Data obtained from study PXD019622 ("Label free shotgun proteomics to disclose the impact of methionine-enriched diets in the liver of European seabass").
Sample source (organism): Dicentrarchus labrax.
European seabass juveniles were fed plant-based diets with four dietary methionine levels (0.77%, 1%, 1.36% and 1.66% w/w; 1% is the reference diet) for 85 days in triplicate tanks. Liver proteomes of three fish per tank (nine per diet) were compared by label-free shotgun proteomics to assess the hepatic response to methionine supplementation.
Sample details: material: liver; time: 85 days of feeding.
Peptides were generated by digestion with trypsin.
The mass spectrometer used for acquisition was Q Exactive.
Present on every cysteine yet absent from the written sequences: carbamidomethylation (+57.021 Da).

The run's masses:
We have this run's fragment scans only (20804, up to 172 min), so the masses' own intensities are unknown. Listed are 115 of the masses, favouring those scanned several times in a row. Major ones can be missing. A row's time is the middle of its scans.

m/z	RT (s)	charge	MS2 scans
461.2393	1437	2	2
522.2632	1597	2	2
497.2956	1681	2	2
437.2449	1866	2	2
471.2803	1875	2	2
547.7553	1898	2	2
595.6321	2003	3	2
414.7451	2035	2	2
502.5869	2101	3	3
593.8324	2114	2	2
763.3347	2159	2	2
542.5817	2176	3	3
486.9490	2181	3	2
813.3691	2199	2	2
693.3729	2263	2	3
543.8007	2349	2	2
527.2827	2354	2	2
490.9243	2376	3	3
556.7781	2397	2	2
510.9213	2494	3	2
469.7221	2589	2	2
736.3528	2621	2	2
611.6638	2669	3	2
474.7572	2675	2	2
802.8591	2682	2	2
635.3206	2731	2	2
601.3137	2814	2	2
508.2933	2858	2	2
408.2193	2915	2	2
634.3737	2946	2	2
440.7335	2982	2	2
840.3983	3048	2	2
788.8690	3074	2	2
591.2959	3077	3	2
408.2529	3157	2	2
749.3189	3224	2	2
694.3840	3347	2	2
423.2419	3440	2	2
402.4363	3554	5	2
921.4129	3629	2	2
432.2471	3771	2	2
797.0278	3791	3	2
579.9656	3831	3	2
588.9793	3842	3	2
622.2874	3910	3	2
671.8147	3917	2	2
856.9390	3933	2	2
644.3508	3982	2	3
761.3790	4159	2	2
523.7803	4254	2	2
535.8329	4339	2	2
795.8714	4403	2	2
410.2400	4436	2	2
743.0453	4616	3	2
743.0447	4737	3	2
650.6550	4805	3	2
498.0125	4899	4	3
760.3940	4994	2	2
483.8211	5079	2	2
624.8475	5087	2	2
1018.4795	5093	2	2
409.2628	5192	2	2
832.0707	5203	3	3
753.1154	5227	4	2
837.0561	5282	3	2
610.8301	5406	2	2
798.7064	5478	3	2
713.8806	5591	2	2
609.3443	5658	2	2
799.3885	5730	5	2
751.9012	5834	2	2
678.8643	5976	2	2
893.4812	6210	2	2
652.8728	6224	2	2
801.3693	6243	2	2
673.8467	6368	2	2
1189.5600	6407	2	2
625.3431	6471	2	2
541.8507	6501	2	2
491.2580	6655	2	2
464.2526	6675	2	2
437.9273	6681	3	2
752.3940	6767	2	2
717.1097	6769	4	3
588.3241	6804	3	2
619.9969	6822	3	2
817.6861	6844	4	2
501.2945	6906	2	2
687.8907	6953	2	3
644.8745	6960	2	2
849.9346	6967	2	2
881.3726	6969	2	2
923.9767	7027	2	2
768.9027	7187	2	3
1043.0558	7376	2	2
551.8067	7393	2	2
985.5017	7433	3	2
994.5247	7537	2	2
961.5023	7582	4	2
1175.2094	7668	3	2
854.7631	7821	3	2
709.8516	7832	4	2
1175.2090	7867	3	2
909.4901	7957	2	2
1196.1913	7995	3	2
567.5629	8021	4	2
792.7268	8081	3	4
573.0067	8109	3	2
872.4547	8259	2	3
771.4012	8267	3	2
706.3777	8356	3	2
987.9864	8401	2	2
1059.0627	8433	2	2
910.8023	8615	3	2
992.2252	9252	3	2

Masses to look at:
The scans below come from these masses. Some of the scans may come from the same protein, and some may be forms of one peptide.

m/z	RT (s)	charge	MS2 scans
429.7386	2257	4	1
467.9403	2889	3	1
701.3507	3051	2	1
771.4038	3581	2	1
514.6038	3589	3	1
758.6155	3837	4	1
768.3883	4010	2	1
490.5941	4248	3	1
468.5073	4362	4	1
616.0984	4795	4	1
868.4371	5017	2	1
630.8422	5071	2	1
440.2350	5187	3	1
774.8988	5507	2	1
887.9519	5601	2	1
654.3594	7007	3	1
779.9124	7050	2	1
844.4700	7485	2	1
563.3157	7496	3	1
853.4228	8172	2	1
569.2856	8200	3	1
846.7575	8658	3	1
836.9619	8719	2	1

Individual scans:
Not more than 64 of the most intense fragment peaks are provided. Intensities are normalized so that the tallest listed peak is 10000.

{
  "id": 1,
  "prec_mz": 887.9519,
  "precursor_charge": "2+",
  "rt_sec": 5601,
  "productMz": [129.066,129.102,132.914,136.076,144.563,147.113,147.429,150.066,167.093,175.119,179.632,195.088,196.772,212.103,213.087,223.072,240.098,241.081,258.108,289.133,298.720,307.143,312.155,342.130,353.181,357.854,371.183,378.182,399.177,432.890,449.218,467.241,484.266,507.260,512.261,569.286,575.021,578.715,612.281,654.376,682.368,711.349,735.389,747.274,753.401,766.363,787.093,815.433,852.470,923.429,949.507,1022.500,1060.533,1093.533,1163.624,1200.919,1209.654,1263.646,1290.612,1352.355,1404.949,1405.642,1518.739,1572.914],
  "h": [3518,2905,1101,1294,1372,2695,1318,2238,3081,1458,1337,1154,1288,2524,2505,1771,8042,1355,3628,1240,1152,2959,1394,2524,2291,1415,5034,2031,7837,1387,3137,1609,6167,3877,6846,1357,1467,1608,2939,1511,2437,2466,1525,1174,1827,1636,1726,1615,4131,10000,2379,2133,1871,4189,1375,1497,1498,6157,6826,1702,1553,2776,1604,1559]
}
Leading candidate: GFGHIGIAVPDVYAACK
Chance of being right: 99%
Close rivals: none
Annotated peaks: 129.102 -> y1-H2O; 136.076 -> imm. Y; 147.113 -> y1; 167.093 -> GH-CO internal; 195.088 -> GH internal; 213.087 -> PD internal; 289.133 -> y2-H2O; 307.143 -> y2; 312.155 -> VPD internal; 371.183 -> a4; 378.182 -> y3; 399.177 -> b4; 449.218 -> y4; 484.266 -> a5; 512.261 -> b5; 569.286 -> b6; 612.281 -> y5; 654.376 -> a7; 682.368 -> b7; 711.349 -> y6; 735.389 -> b8-H2O; 753.401 -> b8; 852.470 -> b9; 923.429 -> y8; 1022.500 -> y9; 1093.533 -> y10; 1163.624 -> b12; 1263.646 -> y12
Further peaks fit a co-eluting peptide: EQLDPDELETVTMQK, charge 2, m/z 888.42; its peaks: 258.108 -> b2; 507.260 -> y4; 949.507 -> y8; 1405.642 -> y12; 1518.739 -> y13

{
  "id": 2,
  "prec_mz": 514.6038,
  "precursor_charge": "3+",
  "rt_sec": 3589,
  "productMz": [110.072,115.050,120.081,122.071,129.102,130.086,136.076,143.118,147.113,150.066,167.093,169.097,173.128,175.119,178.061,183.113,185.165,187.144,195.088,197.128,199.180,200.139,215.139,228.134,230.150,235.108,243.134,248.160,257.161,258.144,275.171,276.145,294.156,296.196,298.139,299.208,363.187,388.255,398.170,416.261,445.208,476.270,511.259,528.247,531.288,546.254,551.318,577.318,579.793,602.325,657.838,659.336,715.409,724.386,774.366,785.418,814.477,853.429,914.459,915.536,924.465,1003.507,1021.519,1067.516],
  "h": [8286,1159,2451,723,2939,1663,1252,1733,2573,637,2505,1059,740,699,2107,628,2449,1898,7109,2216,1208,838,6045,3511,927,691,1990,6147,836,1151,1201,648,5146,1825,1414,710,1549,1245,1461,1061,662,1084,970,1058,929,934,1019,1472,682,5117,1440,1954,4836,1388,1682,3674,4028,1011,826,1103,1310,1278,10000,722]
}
Leading candidate: GGLVGHPAEFTIDTK
Chance of being right: 99%
Close rivals: none
Annotated peaks: 110.072 -> imm. H; 115.050 -> b2; 120.081 -> imm. F; 129.102 -> y1-H2O; 130.086 -> y1-NH3; 147.113 -> y1; 200.139 -> a3; 228.134 -> b3; 230.150 -> y2-H2O; 248.160 -> y2; 294.156 -> VGH internal; 298.139 -> PAE internal; 363.187 -> y3; 445.208 -> PAEF internal; 476.270 -> y4; 511.259 -> y9(2+); 546.254 -> PAEFT internal; 577.318 -> y5; 579.793 -> y10(2+); 657.838 -> y12(2+); 659.336 -> PAEFTI internal; 724.386 -> y6; 853.429 -> y7; 924.465 -> y8; 1003.507 -> y9-H2O; 1021.519 -> y9
Further peaks fit a co-eluting peptide: LESFYIQK, charge 2, m/z 514.28; its peaks: 243.134 -> b2; 275.171 -> y2; 388.255 -> y3; 551.318 -> y4; 785.418 -> y6; 914.459 -> y7

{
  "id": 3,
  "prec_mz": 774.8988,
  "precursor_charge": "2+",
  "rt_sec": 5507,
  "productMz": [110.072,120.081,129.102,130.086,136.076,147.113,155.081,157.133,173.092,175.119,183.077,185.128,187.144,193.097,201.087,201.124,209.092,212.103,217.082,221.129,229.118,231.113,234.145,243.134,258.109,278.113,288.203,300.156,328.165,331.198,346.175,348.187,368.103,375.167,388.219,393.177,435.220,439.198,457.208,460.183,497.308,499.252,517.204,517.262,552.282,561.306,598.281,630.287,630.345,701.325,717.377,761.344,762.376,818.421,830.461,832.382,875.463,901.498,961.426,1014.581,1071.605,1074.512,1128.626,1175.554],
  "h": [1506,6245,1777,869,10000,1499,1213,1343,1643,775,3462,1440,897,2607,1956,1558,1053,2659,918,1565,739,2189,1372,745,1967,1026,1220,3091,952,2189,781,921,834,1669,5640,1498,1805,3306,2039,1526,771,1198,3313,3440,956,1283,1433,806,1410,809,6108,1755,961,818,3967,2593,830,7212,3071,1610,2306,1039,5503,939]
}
Leading candidate: EAGYGGLALSIEGPSK
Chance of being right: 99%
Close rivals: none
Annotated peaks: 129.102 -> y1-H2O; 130.086 -> y1-NH3; 136.076 -> imm. Y; 147.113 -> y1; 155.081 -> GP internal; 157.133 -> LA-CO internal; 173.092 -> a2; 183.077 -> b2-H2O; 185.128 -> LA internal; 201.087 -> b2; 201.124 -> LS internal; 234.145 -> y2; 243.134 -> IE internal; 258.109 -> b3; 278.113 -> GYG internal; 300.156 -> IEG internal; 331.198 -> y3; 388.219 -> y4; 460.183 -> b5-H2O; 499.252 -> y5-H2O; 517.204 -> b6-H2O; 517.262 -> y5; 630.287 -> b7-H2O; 630.345 -> y6; 701.325 -> b8-H2O; 717.377 -> y7; 830.461 -> y8; 901.498 -> y9; 1014.581 -> y10; 1071.605 -> y11; 1128.626 -> y12

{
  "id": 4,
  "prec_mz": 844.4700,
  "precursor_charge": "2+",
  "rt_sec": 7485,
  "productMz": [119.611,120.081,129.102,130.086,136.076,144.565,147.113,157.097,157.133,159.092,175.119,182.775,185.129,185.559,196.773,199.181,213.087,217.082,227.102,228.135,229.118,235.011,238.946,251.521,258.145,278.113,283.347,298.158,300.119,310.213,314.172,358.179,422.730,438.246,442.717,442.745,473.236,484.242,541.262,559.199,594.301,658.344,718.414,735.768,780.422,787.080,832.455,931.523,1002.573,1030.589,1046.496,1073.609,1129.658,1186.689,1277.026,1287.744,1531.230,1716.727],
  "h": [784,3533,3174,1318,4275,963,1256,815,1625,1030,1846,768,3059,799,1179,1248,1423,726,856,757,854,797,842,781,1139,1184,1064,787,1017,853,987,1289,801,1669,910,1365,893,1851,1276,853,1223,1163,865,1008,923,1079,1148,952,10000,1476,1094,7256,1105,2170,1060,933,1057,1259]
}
Leading candidate: ALESTIAPIVVFASNR
Chance of being right: 99%
Close rivals: none
Annotated peaks: 120.081 -> imm. F; 157.133 -> a2; 175.119 -> y1; 185.129 -> b2; 217.082 -> ES internal; 310.213 -> PIV internal; 314.172 -> b3; 484.242 -> b5-H2O; 594.301 -> y5; 1002.573 -> y9; 1073.609 -> y10; 1186.689 -> y11; 1287.744 -> y12

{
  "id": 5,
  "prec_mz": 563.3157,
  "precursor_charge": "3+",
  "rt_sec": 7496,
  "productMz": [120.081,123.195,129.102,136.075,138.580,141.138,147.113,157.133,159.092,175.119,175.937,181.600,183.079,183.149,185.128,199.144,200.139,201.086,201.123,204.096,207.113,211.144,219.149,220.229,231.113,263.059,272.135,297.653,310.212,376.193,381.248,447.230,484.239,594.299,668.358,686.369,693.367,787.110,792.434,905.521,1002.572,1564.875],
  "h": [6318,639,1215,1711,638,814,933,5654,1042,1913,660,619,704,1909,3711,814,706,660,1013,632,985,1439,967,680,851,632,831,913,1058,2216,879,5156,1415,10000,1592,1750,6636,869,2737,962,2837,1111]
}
Same neutral mass as scan 4, in a different charge state and at about the same time. The peaks in common include that scan's b2, y1, y5 and y9.
Leading candidate: ALESTIAPIVVFASNR
Chance of being right: 99%
Close rivals: none
Annotated peaks: 120.081 -> imm. F; 157.133 -> a2; 175.119 -> y1; 183.149 -> PI-CO internal; 185.128 -> b2; 199.144 -> VV internal; 211.144 -> PI internal; 272.135 -> y2-NH3; 297.653 -> y5(2+); 310.212 -> PIV internal; 376.193 -> y3; 381.248 -> APIV internal; 447.230 -> y4; 484.239 -> b5-H2O; 594.299 -> y5; 668.358 -> b7-H2O; 686.369 -> b7; 693.367 -> y6; 792.434 -> y7; 905.521 -> y8; 1002.572 -> y9

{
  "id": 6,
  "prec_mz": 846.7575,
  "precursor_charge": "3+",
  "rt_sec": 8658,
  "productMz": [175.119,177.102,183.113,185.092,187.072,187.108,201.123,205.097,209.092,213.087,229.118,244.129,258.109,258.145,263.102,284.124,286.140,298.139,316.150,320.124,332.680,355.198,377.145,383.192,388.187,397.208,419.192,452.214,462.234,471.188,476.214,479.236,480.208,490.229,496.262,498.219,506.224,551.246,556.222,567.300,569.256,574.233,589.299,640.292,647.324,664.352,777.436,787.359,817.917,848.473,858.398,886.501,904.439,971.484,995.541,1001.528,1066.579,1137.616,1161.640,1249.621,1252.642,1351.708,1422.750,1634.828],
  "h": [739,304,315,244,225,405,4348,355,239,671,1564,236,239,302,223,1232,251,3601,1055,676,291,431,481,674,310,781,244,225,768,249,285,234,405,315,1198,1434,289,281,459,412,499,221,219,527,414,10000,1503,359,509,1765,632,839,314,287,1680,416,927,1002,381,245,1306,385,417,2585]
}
Leading candidate: DISVGFDGIPDAVDAAFAIPAPSHR
Chance of being right: 99%
Close rivals: none
Annotated peaks: 175.119 -> y1; 177.102 -> GF-CO internal; 185.092 -> PS internal; 187.072 -> DA internal; 187.108 -> SV internal; 201.123 -> a2; 205.097 -> GF internal; 213.087 -> PD internal; 229.118 -> b2; 244.129 -> SVG internal; 258.109 -> DAA internal; 263.102 -> FD internal; 284.124 -> PDA internal; 286.140 -> DGI internal; 298.139 -> b3-H2O; 316.150 -> b3; 320.124 -> GFD internal; 332.680 -> y6(2+); 377.145 -> GFDG internal; 383.192 -> DGIP internal; 397.208 -> b4-H2O; 419.192 -> VGFD internal; 479.236 -> y4-NH3; 496.262 -> y4; 498.219 -> PDAVD internal; 567.300 -> y5; 569.256 -> PDAVDA internal; 647.324 -> y6-NH3; 664.352 -> y6; 777.436 -> y7; 817.917 -> y16(2+); 848.473 -> y8; 904.439 -> b9; 995.541 -> y9; 1066.579 -> y10; 1137.616 -> y11; 1252.642 -> y12; 1351.708 -> y13; 1422.750 -> y14; 1634.828 -> y16

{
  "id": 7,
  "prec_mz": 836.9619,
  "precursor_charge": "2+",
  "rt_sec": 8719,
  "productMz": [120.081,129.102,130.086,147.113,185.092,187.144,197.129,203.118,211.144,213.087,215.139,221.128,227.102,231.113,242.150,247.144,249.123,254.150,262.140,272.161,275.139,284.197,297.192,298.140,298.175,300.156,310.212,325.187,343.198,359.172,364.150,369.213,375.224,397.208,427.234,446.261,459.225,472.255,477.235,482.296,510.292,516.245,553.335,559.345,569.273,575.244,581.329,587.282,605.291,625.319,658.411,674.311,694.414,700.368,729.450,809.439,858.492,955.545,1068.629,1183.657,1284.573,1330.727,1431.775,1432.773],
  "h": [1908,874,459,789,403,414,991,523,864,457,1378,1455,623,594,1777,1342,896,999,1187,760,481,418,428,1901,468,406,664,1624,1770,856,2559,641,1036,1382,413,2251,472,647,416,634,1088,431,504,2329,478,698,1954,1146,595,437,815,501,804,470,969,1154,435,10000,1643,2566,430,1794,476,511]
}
Leading candidate: AGLTFDLPEAVLALDK
Chance of being right: 99%
Close rivals: none
Annotated peaks: 120.081 -> imm. F; 129.102 -> y1-H2O; 130.086 -> y1-NH3; 147.113 -> y1; 187.144 -> LT-CO internal; 197.129 -> LT-H2O internal; 211.144 -> LP internal; 215.139 -> LT internal; 221.128 -> TF-CO internal; 227.102 -> PE internal; 231.113 -> TF-H2O internal; 242.150 -> b3; 249.123 -> TF internal; 254.150 -> GLT-H2O internal; 262.140 -> y2; 272.161 -> GLT internal; 284.197 -> AVL internal; 298.140 -> PEA internal; 300.156 -> EAV internal; 325.187 -> b4-H2O; 343.198 -> b4; 364.150 -> TFD internal; 375.224 -> y3; 397.208 -> PEAV internal; 446.261 -> y4; 472.255 -> b5-H2O; 477.235 -> LTFD internal; 510.292 -> PEAVL internal; 559.345 -> y5; 581.329 -> PEAVLA internal; 587.282 -> b6-H2O; 605.291 -> b6; 658.411 -> y6; 700.368 -> b7-H2O; 729.450 -> y7; 858.492 -> y8; 955.545 -> y9; 1068.629 -> y10; 1183.657 -> y11; 1330.727 -> y12; 1431.775 -> y13; 1432.773 -> y13 isotope

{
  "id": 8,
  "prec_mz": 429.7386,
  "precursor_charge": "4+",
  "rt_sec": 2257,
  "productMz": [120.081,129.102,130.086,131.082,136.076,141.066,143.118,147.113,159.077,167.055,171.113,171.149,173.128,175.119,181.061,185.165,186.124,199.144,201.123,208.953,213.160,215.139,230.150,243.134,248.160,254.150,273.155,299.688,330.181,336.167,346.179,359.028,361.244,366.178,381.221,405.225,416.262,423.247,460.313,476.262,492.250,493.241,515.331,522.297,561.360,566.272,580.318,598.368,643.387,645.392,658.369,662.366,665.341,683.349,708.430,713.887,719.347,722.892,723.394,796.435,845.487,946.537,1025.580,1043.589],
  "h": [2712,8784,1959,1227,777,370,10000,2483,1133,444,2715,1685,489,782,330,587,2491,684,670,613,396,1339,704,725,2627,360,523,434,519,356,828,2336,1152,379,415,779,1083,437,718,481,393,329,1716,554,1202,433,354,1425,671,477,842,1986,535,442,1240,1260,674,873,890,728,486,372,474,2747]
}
Leading candidate: TGIESGKPTHFTVLTK
Chance of being right: 99%
Close rivals: none
Annotated peaks: 120.081 -> imm. F; 129.102 -> y1-H2O; 130.086 -> y1-NH3; 131.082 -> a2; 141.066 -> b2-H2O; 147.113 -> y1; 159.077 -> b2; 230.150 -> y2-H2O; 248.160 -> y2; 254.150 -> b3-H2O; 273.155 -> SGK internal; 336.167 -> PTH internal; 361.244 -> y3; 423.247 -> y7(2+); 460.313 -> y4; 522.297 -> y9(2+); 561.360 -> y5; 658.369 -> y12(2+); 683.349 -> PTHFTV internal; 708.430 -> y6; 713.887 -> y13-H2O(2+); 722.892 -> y13(2+); 723.394 -> y13(2+) isotope; 845.487 -> y7; 946.537 -> y8; 1025.580 -> y9-H2O; 1043.589 -> y9

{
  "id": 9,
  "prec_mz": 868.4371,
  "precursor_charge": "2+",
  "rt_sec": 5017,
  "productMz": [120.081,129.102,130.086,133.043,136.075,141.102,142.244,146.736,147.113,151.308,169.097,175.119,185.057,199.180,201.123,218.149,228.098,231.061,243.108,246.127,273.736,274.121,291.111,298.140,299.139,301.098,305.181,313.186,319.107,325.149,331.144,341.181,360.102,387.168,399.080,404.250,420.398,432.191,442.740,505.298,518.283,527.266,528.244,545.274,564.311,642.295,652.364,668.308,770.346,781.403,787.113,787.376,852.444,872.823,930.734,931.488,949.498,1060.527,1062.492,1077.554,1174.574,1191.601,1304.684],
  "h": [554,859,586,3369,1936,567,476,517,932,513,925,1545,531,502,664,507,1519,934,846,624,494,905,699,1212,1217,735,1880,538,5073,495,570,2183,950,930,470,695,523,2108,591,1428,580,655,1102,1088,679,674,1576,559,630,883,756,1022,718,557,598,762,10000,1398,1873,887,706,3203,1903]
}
Leading candidate: TGCLLNQPAEFTVSAK
Chance of being right: 99%
Close rivals: none
Annotated peaks: 120.081 -> imm. F; 129.102 -> y1-H2O; 130.086 -> y1-NH3; 133.043 -> imm. C(cam); 141.102 -> PA-CO internal; 147.113 -> y1; 169.097 -> PA internal; 201.123 -> y2-NH3; 218.149 -> y2; 243.108 -> NQ internal; 246.127 -> CL-CO internal; 274.121 -> CL internal; 291.111 -> a3; 298.140 -> PAE internal; 301.098 -> b3-H2O; 305.181 -> y3; 319.107 -> b3; 331.144 -> GCL internal; 404.250 -> y4; 432.191 -> b4; 505.298 -> y5; 527.266 -> b5-H2O; 545.274 -> b5; 642.295 -> b6-NH3; 652.364 -> y6; 770.346 -> b7-NH3; 781.403 -> y7; 787.376 -> b7; 852.444 -> y8; 931.488 -> y9-H2O; 949.498 -> y9; 1060.527 -> y10-NH3; 1077.554 -> y10; 1174.574 -> y11-NH3; 1191.601 -> y11; 1304.684 -> y12

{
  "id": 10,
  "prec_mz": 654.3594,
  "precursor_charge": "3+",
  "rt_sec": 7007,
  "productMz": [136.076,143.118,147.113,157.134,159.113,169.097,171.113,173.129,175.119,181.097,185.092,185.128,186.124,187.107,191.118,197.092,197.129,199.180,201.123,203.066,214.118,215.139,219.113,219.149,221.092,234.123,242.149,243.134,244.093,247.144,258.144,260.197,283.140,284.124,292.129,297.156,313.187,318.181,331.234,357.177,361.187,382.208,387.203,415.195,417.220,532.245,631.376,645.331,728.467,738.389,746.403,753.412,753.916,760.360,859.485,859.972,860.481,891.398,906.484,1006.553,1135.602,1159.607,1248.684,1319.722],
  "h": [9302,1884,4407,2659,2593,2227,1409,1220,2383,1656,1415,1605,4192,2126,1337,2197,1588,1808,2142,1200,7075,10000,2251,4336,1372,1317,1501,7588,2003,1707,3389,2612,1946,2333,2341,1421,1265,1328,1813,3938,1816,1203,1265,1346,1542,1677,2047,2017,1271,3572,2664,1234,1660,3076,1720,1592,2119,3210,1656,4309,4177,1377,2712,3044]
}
Leading candidate: LENVSVALEFLDKENIK
Chance of being right: 99%
Close rivals: none
Annotated peaks: 147.113 -> y1; 215.139 -> a2; 243.134 -> b2; 258.144 -> SVA internal; 260.197 -> y2; 357.177 -> b3; 631.376 -> y5; 746.403 -> y6; 753.412 -> y13(2+); 753.916 -> y13(2+) isotope; 859.485 -> y7; 859.972 -> y15(2+); 860.481 -> y15(2+) isotope; 1006.553 -> y8; 1135.602 -> y9; 1248.684 -> y10; 1319.722 -> y11
Further peaks fit a co-eluting peptide: LQQELEDTLMDLDNQR, charge 3, m/z 654.31; its peaks: 175.119 -> y1; 242.149 -> b2; 417.220 -> y3; 532.245 -> y4; 645.331 -> y5; 760.360 -> y6; 891.398 -> y7

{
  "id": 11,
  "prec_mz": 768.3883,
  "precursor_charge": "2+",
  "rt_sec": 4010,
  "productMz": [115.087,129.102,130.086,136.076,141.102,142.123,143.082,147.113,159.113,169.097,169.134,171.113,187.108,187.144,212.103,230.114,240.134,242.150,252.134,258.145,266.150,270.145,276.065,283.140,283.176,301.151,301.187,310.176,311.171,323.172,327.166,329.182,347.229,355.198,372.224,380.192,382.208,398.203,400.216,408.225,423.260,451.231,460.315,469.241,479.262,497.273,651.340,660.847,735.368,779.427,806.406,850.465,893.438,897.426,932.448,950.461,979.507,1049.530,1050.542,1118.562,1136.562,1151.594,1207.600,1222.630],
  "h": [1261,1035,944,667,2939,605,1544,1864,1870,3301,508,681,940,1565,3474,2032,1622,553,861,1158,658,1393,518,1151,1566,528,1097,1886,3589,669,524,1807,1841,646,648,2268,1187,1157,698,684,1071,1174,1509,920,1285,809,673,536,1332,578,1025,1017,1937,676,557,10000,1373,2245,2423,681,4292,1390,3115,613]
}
Leading candidate: AASVASVGSACDLSLK
Chance of being right: 99%
Close rivals: none
Annotated peaks: 115.087 -> a2; 129.102 -> y1-H2O; 130.086 -> y1-NH3; 143.082 -> b2; 147.113 -> y1; 159.113 -> SV-CO internal; 169.097 -> SV-H2O internal; 171.113 -> VA internal; 187.108 -> SV internal; 212.103 -> b3-H2O; 230.114 -> b3; 240.134 -> ASV-H2O internal; 258.145 -> ASV internal; 276.065 -> CD internal; 301.187 -> a4; 311.171 -> b4-H2O; 329.182 -> b4; 347.229 -> y3; 372.224 -> a5; 382.208 -> b5-H2O; 400.216 -> b5; 460.315 -> y4; 469.241 -> b6-H2O; 735.368 -> y6; 806.406 -> y7; 893.438 -> y8; 932.448 -> y9-H2O; 950.461 -> y9; 1049.530 -> y10; 1050.542 -> y10 isotope; 1136.562 -> y11; 1207.600 -> y12

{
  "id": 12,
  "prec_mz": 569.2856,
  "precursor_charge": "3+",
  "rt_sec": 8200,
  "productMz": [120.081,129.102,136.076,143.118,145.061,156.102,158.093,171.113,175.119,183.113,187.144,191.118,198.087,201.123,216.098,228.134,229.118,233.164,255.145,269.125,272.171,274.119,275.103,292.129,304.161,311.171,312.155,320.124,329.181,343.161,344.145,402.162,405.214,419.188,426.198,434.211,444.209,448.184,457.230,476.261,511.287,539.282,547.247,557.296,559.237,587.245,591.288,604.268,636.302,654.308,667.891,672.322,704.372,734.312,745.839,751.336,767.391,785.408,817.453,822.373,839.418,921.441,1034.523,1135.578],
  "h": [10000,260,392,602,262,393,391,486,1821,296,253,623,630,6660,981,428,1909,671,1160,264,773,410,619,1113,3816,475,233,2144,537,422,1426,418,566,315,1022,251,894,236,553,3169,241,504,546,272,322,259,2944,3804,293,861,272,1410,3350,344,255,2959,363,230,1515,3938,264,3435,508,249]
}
Leading candidate: DLDINTIVAFGQDER
Chance of being right: 99%
Close rivals: none
Annotated peaks: 120.081 -> imm. F; 143.118 -> VA-CO internal; 158.093 -> y1-NH3; 171.113 -> VA internal; 175.119 -> y1; 198.087 -> NT-H2O internal; 201.123 -> a2; 216.098 -> NT internal; 228.134 -> IN internal; 229.118 -> b2; 304.161 -> y2; 311.171 -> INT-H2O internal; 329.181 -> INT internal; 343.161 -> DIN internal; 344.145 -> b3; 402.162 -> y3-NH3; 419.188 -> y3; 444.209 -> DINT internal; 448.184 -> FGQD internal; 457.230 -> b4; 547.247 -> y4; 587.245 -> y5-NH3; 604.268 -> y5; 654.308 -> b6-H2O; 672.322 -> b6; 734.312 -> y6-NH3; 751.336 -> y6; 767.391 -> b7-H2O; 785.408 -> b7; 822.373 -> y7; 921.441 -> y8; 1034.523 -> y9; 1135.578 -> y10

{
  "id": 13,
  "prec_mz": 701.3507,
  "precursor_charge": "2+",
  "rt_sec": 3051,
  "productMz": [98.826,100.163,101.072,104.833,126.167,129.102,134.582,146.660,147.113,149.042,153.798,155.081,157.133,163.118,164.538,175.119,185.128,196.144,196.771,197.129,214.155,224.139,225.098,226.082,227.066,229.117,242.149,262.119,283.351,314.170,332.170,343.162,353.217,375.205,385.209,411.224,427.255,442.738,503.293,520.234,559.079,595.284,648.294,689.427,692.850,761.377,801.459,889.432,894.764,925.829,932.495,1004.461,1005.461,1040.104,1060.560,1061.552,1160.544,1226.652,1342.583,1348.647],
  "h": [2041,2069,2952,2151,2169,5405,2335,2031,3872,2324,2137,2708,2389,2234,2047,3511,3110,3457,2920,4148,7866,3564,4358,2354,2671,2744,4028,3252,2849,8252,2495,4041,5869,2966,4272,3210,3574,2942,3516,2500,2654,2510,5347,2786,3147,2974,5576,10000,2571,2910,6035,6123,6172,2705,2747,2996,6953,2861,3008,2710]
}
Leading candidate: QLGVDGAIQEESR
Chance of being right: 99%
Close rivals: none
Annotated peaks: 101.072 -> a1; 175.119 -> y1; 214.155 -> a2; 224.139 -> b2-H2O; 242.149 -> b2; 343.162 -> VDGA internal; 385.209 -> LGVD internal; 520.234 -> y4; 648.294 -> y5; 761.377 -> y6; 889.432 -> y8; 1004.461 -> y9; 1005.461 -> y9 isotope; 1160.544 -> y11

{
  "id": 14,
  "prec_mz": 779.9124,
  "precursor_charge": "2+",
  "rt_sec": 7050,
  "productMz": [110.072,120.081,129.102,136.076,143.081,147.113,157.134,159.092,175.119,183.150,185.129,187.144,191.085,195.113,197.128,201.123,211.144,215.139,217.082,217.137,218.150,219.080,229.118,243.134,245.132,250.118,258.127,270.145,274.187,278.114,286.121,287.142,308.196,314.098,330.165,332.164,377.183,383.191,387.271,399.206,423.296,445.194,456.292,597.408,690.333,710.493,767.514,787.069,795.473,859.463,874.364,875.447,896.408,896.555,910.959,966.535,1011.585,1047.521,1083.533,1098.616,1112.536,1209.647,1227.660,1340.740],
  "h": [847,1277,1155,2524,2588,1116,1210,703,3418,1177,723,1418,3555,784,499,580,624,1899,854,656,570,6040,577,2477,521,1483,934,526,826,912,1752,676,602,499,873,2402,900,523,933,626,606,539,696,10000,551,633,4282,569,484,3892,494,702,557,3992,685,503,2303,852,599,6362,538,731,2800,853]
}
Leading candidate: SMLESDEGIPLLVR
Chance of being right: 99%
Close rivals: none
Annotated peaks: 175.119 -> y1; 183.150 -> IP-CO internal; 191.085 -> a2; 211.144 -> IP internal; 215.139 -> LE-CO internal; 217.082 -> ES internal; 217.137 -> ML-CO internal; 219.080 -> b2; 243.134 -> LE internal; 245.132 -> ML internal; 274.187 -> y2; 330.165 -> LES internal; 332.164 -> b3; 387.271 -> y3; 423.296 -> PLLV internal; 445.194 -> LESD internal; 597.408 -> y5; 710.493 -> y6; 767.514 -> y7; 896.555 -> y8; 1011.585 -> y9; 1098.616 -> y10; 1209.647 -> y11-H2O; 1227.660 -> y11; 1340.740 -> y12

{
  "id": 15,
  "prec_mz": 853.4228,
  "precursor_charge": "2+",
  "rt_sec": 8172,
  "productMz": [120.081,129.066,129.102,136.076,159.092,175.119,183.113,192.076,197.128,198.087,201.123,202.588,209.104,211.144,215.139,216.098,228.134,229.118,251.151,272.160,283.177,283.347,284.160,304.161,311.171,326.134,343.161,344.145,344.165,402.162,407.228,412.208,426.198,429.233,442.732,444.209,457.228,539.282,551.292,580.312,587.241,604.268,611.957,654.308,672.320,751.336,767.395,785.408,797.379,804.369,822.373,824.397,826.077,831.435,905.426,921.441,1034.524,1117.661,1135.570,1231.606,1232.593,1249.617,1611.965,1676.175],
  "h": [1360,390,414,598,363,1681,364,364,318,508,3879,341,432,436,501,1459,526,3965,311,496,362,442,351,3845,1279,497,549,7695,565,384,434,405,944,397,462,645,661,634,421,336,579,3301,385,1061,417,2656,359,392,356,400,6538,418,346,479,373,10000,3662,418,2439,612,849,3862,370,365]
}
Same neutral mass as scan 12, in a different charge state and at about the same time. Shared peaks include that scan's y1, y2, y5, y6, y7, y8, y9 and y10.
Leading candidate: DLDINTIVAFGQDER
Chance of being right: 99%
Close rivals: none
Annotated peaks: 120.081 -> imm. F; 175.119 -> y1; 197.128 -> TI-H2O internal; 198.087 -> NT-H2O internal; 201.123 -> a2; 215.139 -> TI internal; 216.098 -> NT internal; 228.134 -> IN internal; 229.118 -> b2; 304.161 -> y2; 326.134 -> b3-H2O; 343.161 -> DIN internal; 344.145 -> b3; 402.162 -> y3-NH3; 429.233 -> a4; 444.209 -> DINT internal; 457.228 -> b4; 587.241 -> y5-NH3; 604.268 -> y5; 654.308 -> b6-H2O; 672.320 -> b6; 751.336 -> y6; 767.395 -> b7-H2O; 785.408 -> b7; 804.369 -> y7-H2O; 822.373 -> y7; 921.441 -> y8; 1034.524 -> y9; 1135.570 -> y10; 1231.606 -> y11-H2O; 1232.593 -> y11-NH3; 1249.617 -> y11

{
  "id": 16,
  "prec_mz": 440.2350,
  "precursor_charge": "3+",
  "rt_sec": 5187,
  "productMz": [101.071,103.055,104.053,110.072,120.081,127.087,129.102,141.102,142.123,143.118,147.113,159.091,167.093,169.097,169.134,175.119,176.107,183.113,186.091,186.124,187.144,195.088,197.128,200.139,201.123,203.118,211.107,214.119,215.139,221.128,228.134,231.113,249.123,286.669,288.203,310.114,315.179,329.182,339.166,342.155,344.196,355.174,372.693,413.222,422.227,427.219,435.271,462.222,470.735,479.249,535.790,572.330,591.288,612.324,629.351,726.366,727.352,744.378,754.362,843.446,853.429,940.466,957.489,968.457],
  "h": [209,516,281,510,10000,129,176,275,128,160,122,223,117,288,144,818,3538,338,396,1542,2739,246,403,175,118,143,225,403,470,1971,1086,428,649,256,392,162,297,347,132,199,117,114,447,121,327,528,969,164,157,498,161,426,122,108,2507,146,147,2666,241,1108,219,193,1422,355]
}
Leading candidate: FTINVDGHFLR
Chance of being right: 99%
Close rivals: none
Annotated peaks: 110.072 -> imm. H; 120.081 -> imm. F; 167.093 -> GH-CO internal; 175.119 -> y1; 186.124 -> NV-CO internal; 187.144 -> TI-CO internal; 195.088 -> GH internal; 197.128 -> TI-H2O internal; 200.139 -> IN-CO internal; 214.119 -> NV internal; 215.139 -> TI internal; 221.128 -> a2; 228.134 -> IN internal; 231.113 -> b2-H2O; 249.123 -> b2; 286.669 -> y4(2+); 288.203 -> y2; 310.114 -> DGH internal; 315.179 -> y5(2+); 329.182 -> TIN internal; 342.155 -> GHF internal; 344.196 -> b3-H2O; 372.693 -> y6(2+); 413.222 -> y7-H2O(2+); 422.227 -> y7(2+); 435.271 -> y3; 470.735 -> y8-NH3(2+); 479.249 -> y8(2+); 535.790 -> y9(2+); 572.330 -> y4; 612.324 -> y5-NH3; 629.351 -> y5; 726.366 -> y6-H2O; 727.352 -> y6-NH3; 744.378 -> y6; 843.446 -> y7; 940.466 -> y8-NH3; 957.489 -> y8

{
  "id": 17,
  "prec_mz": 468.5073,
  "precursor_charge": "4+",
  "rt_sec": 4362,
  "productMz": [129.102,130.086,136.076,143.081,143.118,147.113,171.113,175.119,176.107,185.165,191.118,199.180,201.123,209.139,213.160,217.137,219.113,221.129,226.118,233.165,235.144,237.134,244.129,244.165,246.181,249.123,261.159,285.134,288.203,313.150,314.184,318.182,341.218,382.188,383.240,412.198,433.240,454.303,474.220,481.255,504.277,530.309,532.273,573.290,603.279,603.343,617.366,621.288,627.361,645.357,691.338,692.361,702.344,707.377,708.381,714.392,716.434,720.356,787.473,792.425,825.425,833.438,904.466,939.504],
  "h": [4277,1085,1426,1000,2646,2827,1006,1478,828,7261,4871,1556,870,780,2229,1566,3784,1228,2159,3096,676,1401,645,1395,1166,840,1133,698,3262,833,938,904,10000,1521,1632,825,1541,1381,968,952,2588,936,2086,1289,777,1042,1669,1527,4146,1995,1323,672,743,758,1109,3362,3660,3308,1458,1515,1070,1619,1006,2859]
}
Leading candidate: VLFTDKEVPQSPFHVK
Chance of being right: 99%
Close rivals: none
Annotated peaks: 129.102 -> y1-H2O; 130.086 -> y1-NH3; 147.113 -> y1; 185.165 -> a2; 213.160 -> b2; 246.181 -> y2; 313.150 -> PQS internal; 314.184 -> y5(2+); 382.188 -> PFH internal; 383.240 -> y3; 474.220 -> TDKE internal; 481.255 -> PFHV internal; 530.309 -> y4; 627.361 -> y5; 714.392 -> y6; 825.425 -> y7-NH3; 833.438 -> b7; 939.504 -> y8

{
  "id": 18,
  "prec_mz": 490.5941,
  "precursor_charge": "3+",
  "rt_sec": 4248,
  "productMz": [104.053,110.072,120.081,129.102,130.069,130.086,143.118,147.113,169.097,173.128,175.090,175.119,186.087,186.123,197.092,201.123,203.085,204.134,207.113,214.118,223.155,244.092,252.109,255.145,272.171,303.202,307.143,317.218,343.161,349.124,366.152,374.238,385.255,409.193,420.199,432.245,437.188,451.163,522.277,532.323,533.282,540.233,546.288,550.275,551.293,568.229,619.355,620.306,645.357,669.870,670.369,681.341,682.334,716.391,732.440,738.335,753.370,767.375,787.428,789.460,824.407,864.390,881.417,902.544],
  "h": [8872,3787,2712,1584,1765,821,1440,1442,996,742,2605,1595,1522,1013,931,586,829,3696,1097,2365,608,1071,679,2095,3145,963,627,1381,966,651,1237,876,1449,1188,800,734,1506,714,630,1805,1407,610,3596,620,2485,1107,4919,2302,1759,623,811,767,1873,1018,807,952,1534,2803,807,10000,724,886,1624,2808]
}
Leading candidate: MANNHIGISFIPR
Chance of being right: 99%
Close rivals: none
Annotated peaks: 104.053 -> imm. M; 110.072 -> imm. H; 120.081 -> imm. F; 173.128 -> IS-CO internal; 175.090 -> a2; 175.119 -> y1; 186.087 -> AN internal; 201.123 -> IS internal; 203.085 -> b2; 252.109 -> NH internal; 255.145 -> y2-NH3; 272.171 -> y2; 366.152 -> NNH internal; 385.255 -> y3; 437.188 -> ANNH internal; 532.323 -> y4; 540.233 -> a5; 568.229 -> b5; 619.355 -> y5; 669.870 -> y12(2+); 670.369 -> y12(2+) isotope; 732.440 -> y6; 738.335 -> b7; 789.460 -> y7; 902.544 -> y8
Further peaks fit a co-eluting peptide: VNFGMDIGK, charge 2, m/z 490.75; its peaks: 147.113 -> y1; 204.134 -> y2; 214.118 -> b2; 317.218 -> y3; 432.245 -> y4; 620.306 -> y6; 767.375 -> y7; 881.417 -> y8

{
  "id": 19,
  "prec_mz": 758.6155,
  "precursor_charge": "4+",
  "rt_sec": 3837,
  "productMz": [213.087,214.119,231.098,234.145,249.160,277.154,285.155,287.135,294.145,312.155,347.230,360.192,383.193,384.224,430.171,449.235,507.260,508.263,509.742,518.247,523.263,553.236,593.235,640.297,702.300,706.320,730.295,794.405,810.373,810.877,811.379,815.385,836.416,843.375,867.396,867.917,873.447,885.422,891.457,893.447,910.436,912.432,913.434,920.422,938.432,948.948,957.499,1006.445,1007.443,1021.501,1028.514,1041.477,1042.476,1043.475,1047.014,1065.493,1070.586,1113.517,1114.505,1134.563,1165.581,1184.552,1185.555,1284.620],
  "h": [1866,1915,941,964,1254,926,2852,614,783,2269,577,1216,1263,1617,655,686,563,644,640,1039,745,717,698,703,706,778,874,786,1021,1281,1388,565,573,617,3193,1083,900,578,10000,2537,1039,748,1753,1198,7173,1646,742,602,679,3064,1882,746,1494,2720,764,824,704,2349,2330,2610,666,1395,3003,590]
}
Leading candidate: TANVHTDAGAPVYLYEYHHPPTFSQSK as its M+1 isotope
Chance of being right: 99%
Close rivals: none
Annotated peaks: 214.119 -> NV internal; 234.145 -> y2; 249.160 -> YL-CO internal; 277.154 -> YL internal; 285.155 -> ANV internal; 287.135 -> b3; 360.192 -> PVY internal; 430.171 -> EYH internal; 449.235 -> y4; 518.247 -> b11(2+); 523.263 -> b5; 593.235 -> YEYH internal; 794.405 -> y7; 810.373 -> b8; 810.877 -> y13(2+); 811.379 -> y13(2+) isotope; 867.396 -> b9; 873.447 -> y8-H2O; 891.457 -> y8; 910.436 -> a10; 920.422 -> b10-H2O; 938.432 -> b10; 948.948 -> y15(2+); 1028.514 -> y9; 1047.014 -> y17(2+); 1134.563 -> b12; 1165.581 -> y10

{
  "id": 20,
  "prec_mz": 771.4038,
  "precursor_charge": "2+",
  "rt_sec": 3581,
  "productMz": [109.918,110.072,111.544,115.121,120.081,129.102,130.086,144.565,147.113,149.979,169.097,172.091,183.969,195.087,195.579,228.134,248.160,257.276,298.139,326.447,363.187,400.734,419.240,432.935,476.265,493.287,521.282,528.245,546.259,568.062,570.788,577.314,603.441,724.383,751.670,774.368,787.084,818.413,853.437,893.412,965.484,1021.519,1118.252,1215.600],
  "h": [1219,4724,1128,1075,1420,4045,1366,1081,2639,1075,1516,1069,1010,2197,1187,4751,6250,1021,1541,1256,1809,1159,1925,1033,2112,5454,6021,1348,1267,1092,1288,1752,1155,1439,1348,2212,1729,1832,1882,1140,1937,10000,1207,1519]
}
The same neutral mass as scan 2, at another charge and at about the same time. Shared peaks include that scan's b3, y1, y2, y3, y4, y5, y6 and y9.
Leading candidate: GGLVGHPAEFTIDTK
Chance of being right: 99%
Close rivals: none
Annotated peaks: 110.072 -> imm. H; 120.081 -> imm. F; 129.102 -> y1-H2O; 130.086 -> y1-NH3; 147.113 -> y1; 169.097 -> PA internal; 195.087 -> GH internal; 228.134 -> b3; 248.160 -> y2; 298.139 -> PAE internal; 363.187 -> y3; 476.265 -> y4; 493.287 -> a6; 521.282 -> b6; 546.259 -> PAEFT internal; 570.788 -> y10-H2O(2+); 577.314 -> y5; 724.383 -> y6; 818.413 -> b9; 965.484 -> b10; 1021.519 -> y9; 1215.600 -> y11

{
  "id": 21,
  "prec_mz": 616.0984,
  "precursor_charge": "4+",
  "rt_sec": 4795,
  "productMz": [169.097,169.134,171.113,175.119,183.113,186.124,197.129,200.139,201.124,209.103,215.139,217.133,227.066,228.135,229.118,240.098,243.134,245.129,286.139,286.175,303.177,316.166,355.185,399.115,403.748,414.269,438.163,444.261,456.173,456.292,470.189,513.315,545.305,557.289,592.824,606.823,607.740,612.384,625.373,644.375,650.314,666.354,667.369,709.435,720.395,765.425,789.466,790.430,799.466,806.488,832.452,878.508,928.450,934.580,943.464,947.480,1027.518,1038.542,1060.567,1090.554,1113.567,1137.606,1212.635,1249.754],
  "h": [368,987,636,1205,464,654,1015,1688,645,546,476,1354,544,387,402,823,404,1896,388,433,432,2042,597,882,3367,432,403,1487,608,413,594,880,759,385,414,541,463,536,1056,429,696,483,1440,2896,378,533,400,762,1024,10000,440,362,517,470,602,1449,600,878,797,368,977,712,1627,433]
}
Leading candidate: GKETGVHAYLGVPFAKPPVGPALR
Chance of being right: 99%
Close rivals: none
Annotated peaks: 169.097 -> b2-NH3; 169.134 -> VP-CO internal; 171.113 -> LG internal; 175.119 -> y1; 186.124 -> b2; 197.129 -> VP internal; 200.139 -> AK internal; 209.103 -> HA internal; 217.133 -> PF-CO internal; 245.129 -> PF internal; 316.166 -> PFA internal; 355.185 -> b7(2+); 403.748 -> y8(2+); 444.261 -> PFAK internal; 456.292 -> y4; 513.315 -> y5; 557.289 -> b11(2+); 606.823 -> b12(2+); 612.384 -> y6; 625.373 -> y12(2+); 709.435 -> y7; 789.466 -> y8-NH3; 806.488 -> y8; 934.580 -> y9; 943.464 -> b9; 1038.542 -> b10-H2O; 1113.567 -> b11; 1212.635 -> b12

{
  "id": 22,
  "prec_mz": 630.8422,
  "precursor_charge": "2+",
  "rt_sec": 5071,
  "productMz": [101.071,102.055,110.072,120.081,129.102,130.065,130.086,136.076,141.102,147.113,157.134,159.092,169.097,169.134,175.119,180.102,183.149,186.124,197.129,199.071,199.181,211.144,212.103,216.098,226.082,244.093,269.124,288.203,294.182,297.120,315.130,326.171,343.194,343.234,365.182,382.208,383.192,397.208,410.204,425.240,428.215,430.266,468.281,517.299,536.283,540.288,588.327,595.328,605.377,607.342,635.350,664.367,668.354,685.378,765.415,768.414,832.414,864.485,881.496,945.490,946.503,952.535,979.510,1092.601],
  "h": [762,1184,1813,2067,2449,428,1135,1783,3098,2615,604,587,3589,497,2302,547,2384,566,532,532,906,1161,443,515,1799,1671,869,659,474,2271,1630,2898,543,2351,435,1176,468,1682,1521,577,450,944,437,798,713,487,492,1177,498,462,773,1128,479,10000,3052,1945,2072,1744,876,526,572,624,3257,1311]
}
Leading candidate: APLDVTFSSPVK
Chance of being right: 90%
Close rivals: none
Annotated peaks: 120.081 -> imm. F; 129.102 -> y1-H2O; 130.086 -> y1-NH3; 141.102 -> a2; 147.113 -> y1; 169.097 -> b2; 326.171 -> PLD internal; 343.234 -> y3; 397.208 -> b4; 425.240 -> PLDV internal; 430.266 -> y4; 517.299 -> y5; 595.328 -> y11(2+); 664.367 -> y6; 765.415 -> y7; 864.485 -> y8; 979.510 -> y9; 1092.601 -> y10

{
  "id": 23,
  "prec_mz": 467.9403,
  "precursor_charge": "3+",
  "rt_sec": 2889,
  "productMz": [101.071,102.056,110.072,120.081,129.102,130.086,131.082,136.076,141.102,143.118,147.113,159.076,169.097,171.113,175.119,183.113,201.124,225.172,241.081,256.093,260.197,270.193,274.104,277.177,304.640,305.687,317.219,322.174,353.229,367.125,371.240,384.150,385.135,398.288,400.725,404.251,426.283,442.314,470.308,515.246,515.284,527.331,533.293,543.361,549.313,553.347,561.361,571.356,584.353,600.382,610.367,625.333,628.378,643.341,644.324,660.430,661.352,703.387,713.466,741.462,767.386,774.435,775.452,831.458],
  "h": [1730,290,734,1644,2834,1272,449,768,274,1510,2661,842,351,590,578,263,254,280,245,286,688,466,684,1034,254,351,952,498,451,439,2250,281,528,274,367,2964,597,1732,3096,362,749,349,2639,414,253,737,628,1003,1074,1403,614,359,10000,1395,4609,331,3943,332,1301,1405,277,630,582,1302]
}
Leading candidate: RLTVTGLQESGLK
Chance of being right: 99%
Close rivals: none
Annotated peaks: 101.071 -> imm. Q; 102.056 -> imm. E; 129.102 -> y1-H2O; 130.086 -> y1-NH3; 131.082 -> TG-CO internal; 143.118 -> GL-CO internal; 147.113 -> y1; 159.076 -> TG internal; 171.113 -> GL internal; 183.113 -> TV-H2O internal; 201.124 -> TV internal; 256.093 -> ESG-H2O internal; 260.197 -> y2; 270.193 -> b2; 274.104 -> ESG internal; 277.177 -> b5-H2O(2+); 305.687 -> b6-H2O(2+); 317.219 -> y3; 322.174 -> y6-H2O(2+); 353.229 -> b3-H2O; 371.240 -> b3; 404.251 -> y4; 442.314 -> a4; 470.308 -> b4; 515.284 -> y5-H2O; 533.293 -> y5; 543.361 -> a5; 553.347 -> b5-H2O; 571.356 -> b5; 600.382 -> a6; 610.367 -> b6-H2O; 628.378 -> b6; 643.341 -> y6-H2O; 644.324 -> y6-NH3; 661.352 -> y6; 713.466 -> a7; 741.462 -> b7; 774.435 -> y7; 831.458 -> y8

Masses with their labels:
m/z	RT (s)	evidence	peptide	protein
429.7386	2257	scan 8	TGIESGKPTHFTVLTK	flnbl
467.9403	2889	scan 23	RLTVTGLQESGLK	flnbl
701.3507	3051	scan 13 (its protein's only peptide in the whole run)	QLGVDGAIQEESR	Lysosomal dipeptide transporter MFSD1 (A0A8C4GMR8) (rests on one peptide)
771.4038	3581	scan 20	GGLVGHPAEFTIDTK	flnbl
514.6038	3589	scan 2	GGLVGHPAEFTIDTK	flnbl
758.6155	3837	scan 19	TANVHTDAGAPVYLYEYHHPPTFSQSK as its M+1 isotope	ces2b
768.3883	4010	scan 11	AASVASVGSACDLSLK	flnbl
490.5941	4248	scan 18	MANNHIGISFIPR	flnbl
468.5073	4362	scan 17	VLFTDKEVPQSPFHVK	flnbl
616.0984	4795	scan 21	GKETGVHAYLGVPFAKPPVGPALR	ces2b
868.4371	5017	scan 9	TGCLLNQPAEFTVSAK	flnbl
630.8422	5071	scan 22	APLDVTFSSPVK	flnbl
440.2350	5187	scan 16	FTINVDGHFLR	ces2b
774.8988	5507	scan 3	EAGYGGLALSIEGPSK	flnbl
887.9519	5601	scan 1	GFGHIGIAVPDVYAACK	Lactoylglutathione lyase (A0A8C4H2L1)
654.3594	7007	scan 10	LENVSVALEFLDKENIK	flnbl
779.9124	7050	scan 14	SMLESDEGIPLLVR	Diaphanous related formin 1 (A0A8C4I047)
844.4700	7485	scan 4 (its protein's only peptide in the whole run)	ALESTIAPIVVFASNR	ruvbl1 (rests on one peptide)
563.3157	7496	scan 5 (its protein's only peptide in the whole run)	ALESTIAPIVVFASNR	ruvbl1 (rests on one peptide)
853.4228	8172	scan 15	DLDINTIVAFGQDER	ces2b
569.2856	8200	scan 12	DLDINTIVAFGQDER	ces2b
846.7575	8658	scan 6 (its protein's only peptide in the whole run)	DISVGFDGIPDAVDAAFAIPAPSHR	vtnb (rests on one peptide)
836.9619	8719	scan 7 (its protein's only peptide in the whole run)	AGLTFDLPEAVLALDK	thnsl2 (rests on one peptide)

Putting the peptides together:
- Scans 2, 3, 8, 9, 10, 11, 17, 18, 20, 22 and 23: 10 peptides of Filamin B (flnbl, A0A8C4ELE5). These scans cover residues 77-93, 657-672, 822-837, 857-872, 877-888, 1047-1061, 1968-1980, 2040-2055, 2116-2131 and 2300-2312 of its 2615 residues.
- Scans 12, 15, 16, 19 and 21: 4 peptides of Carboxylesterase 2b (ces2b, A0A8P4GEB0). These scans cover residues 45-68, 290-304, 307-317 and 949-975 of its 1088 residues.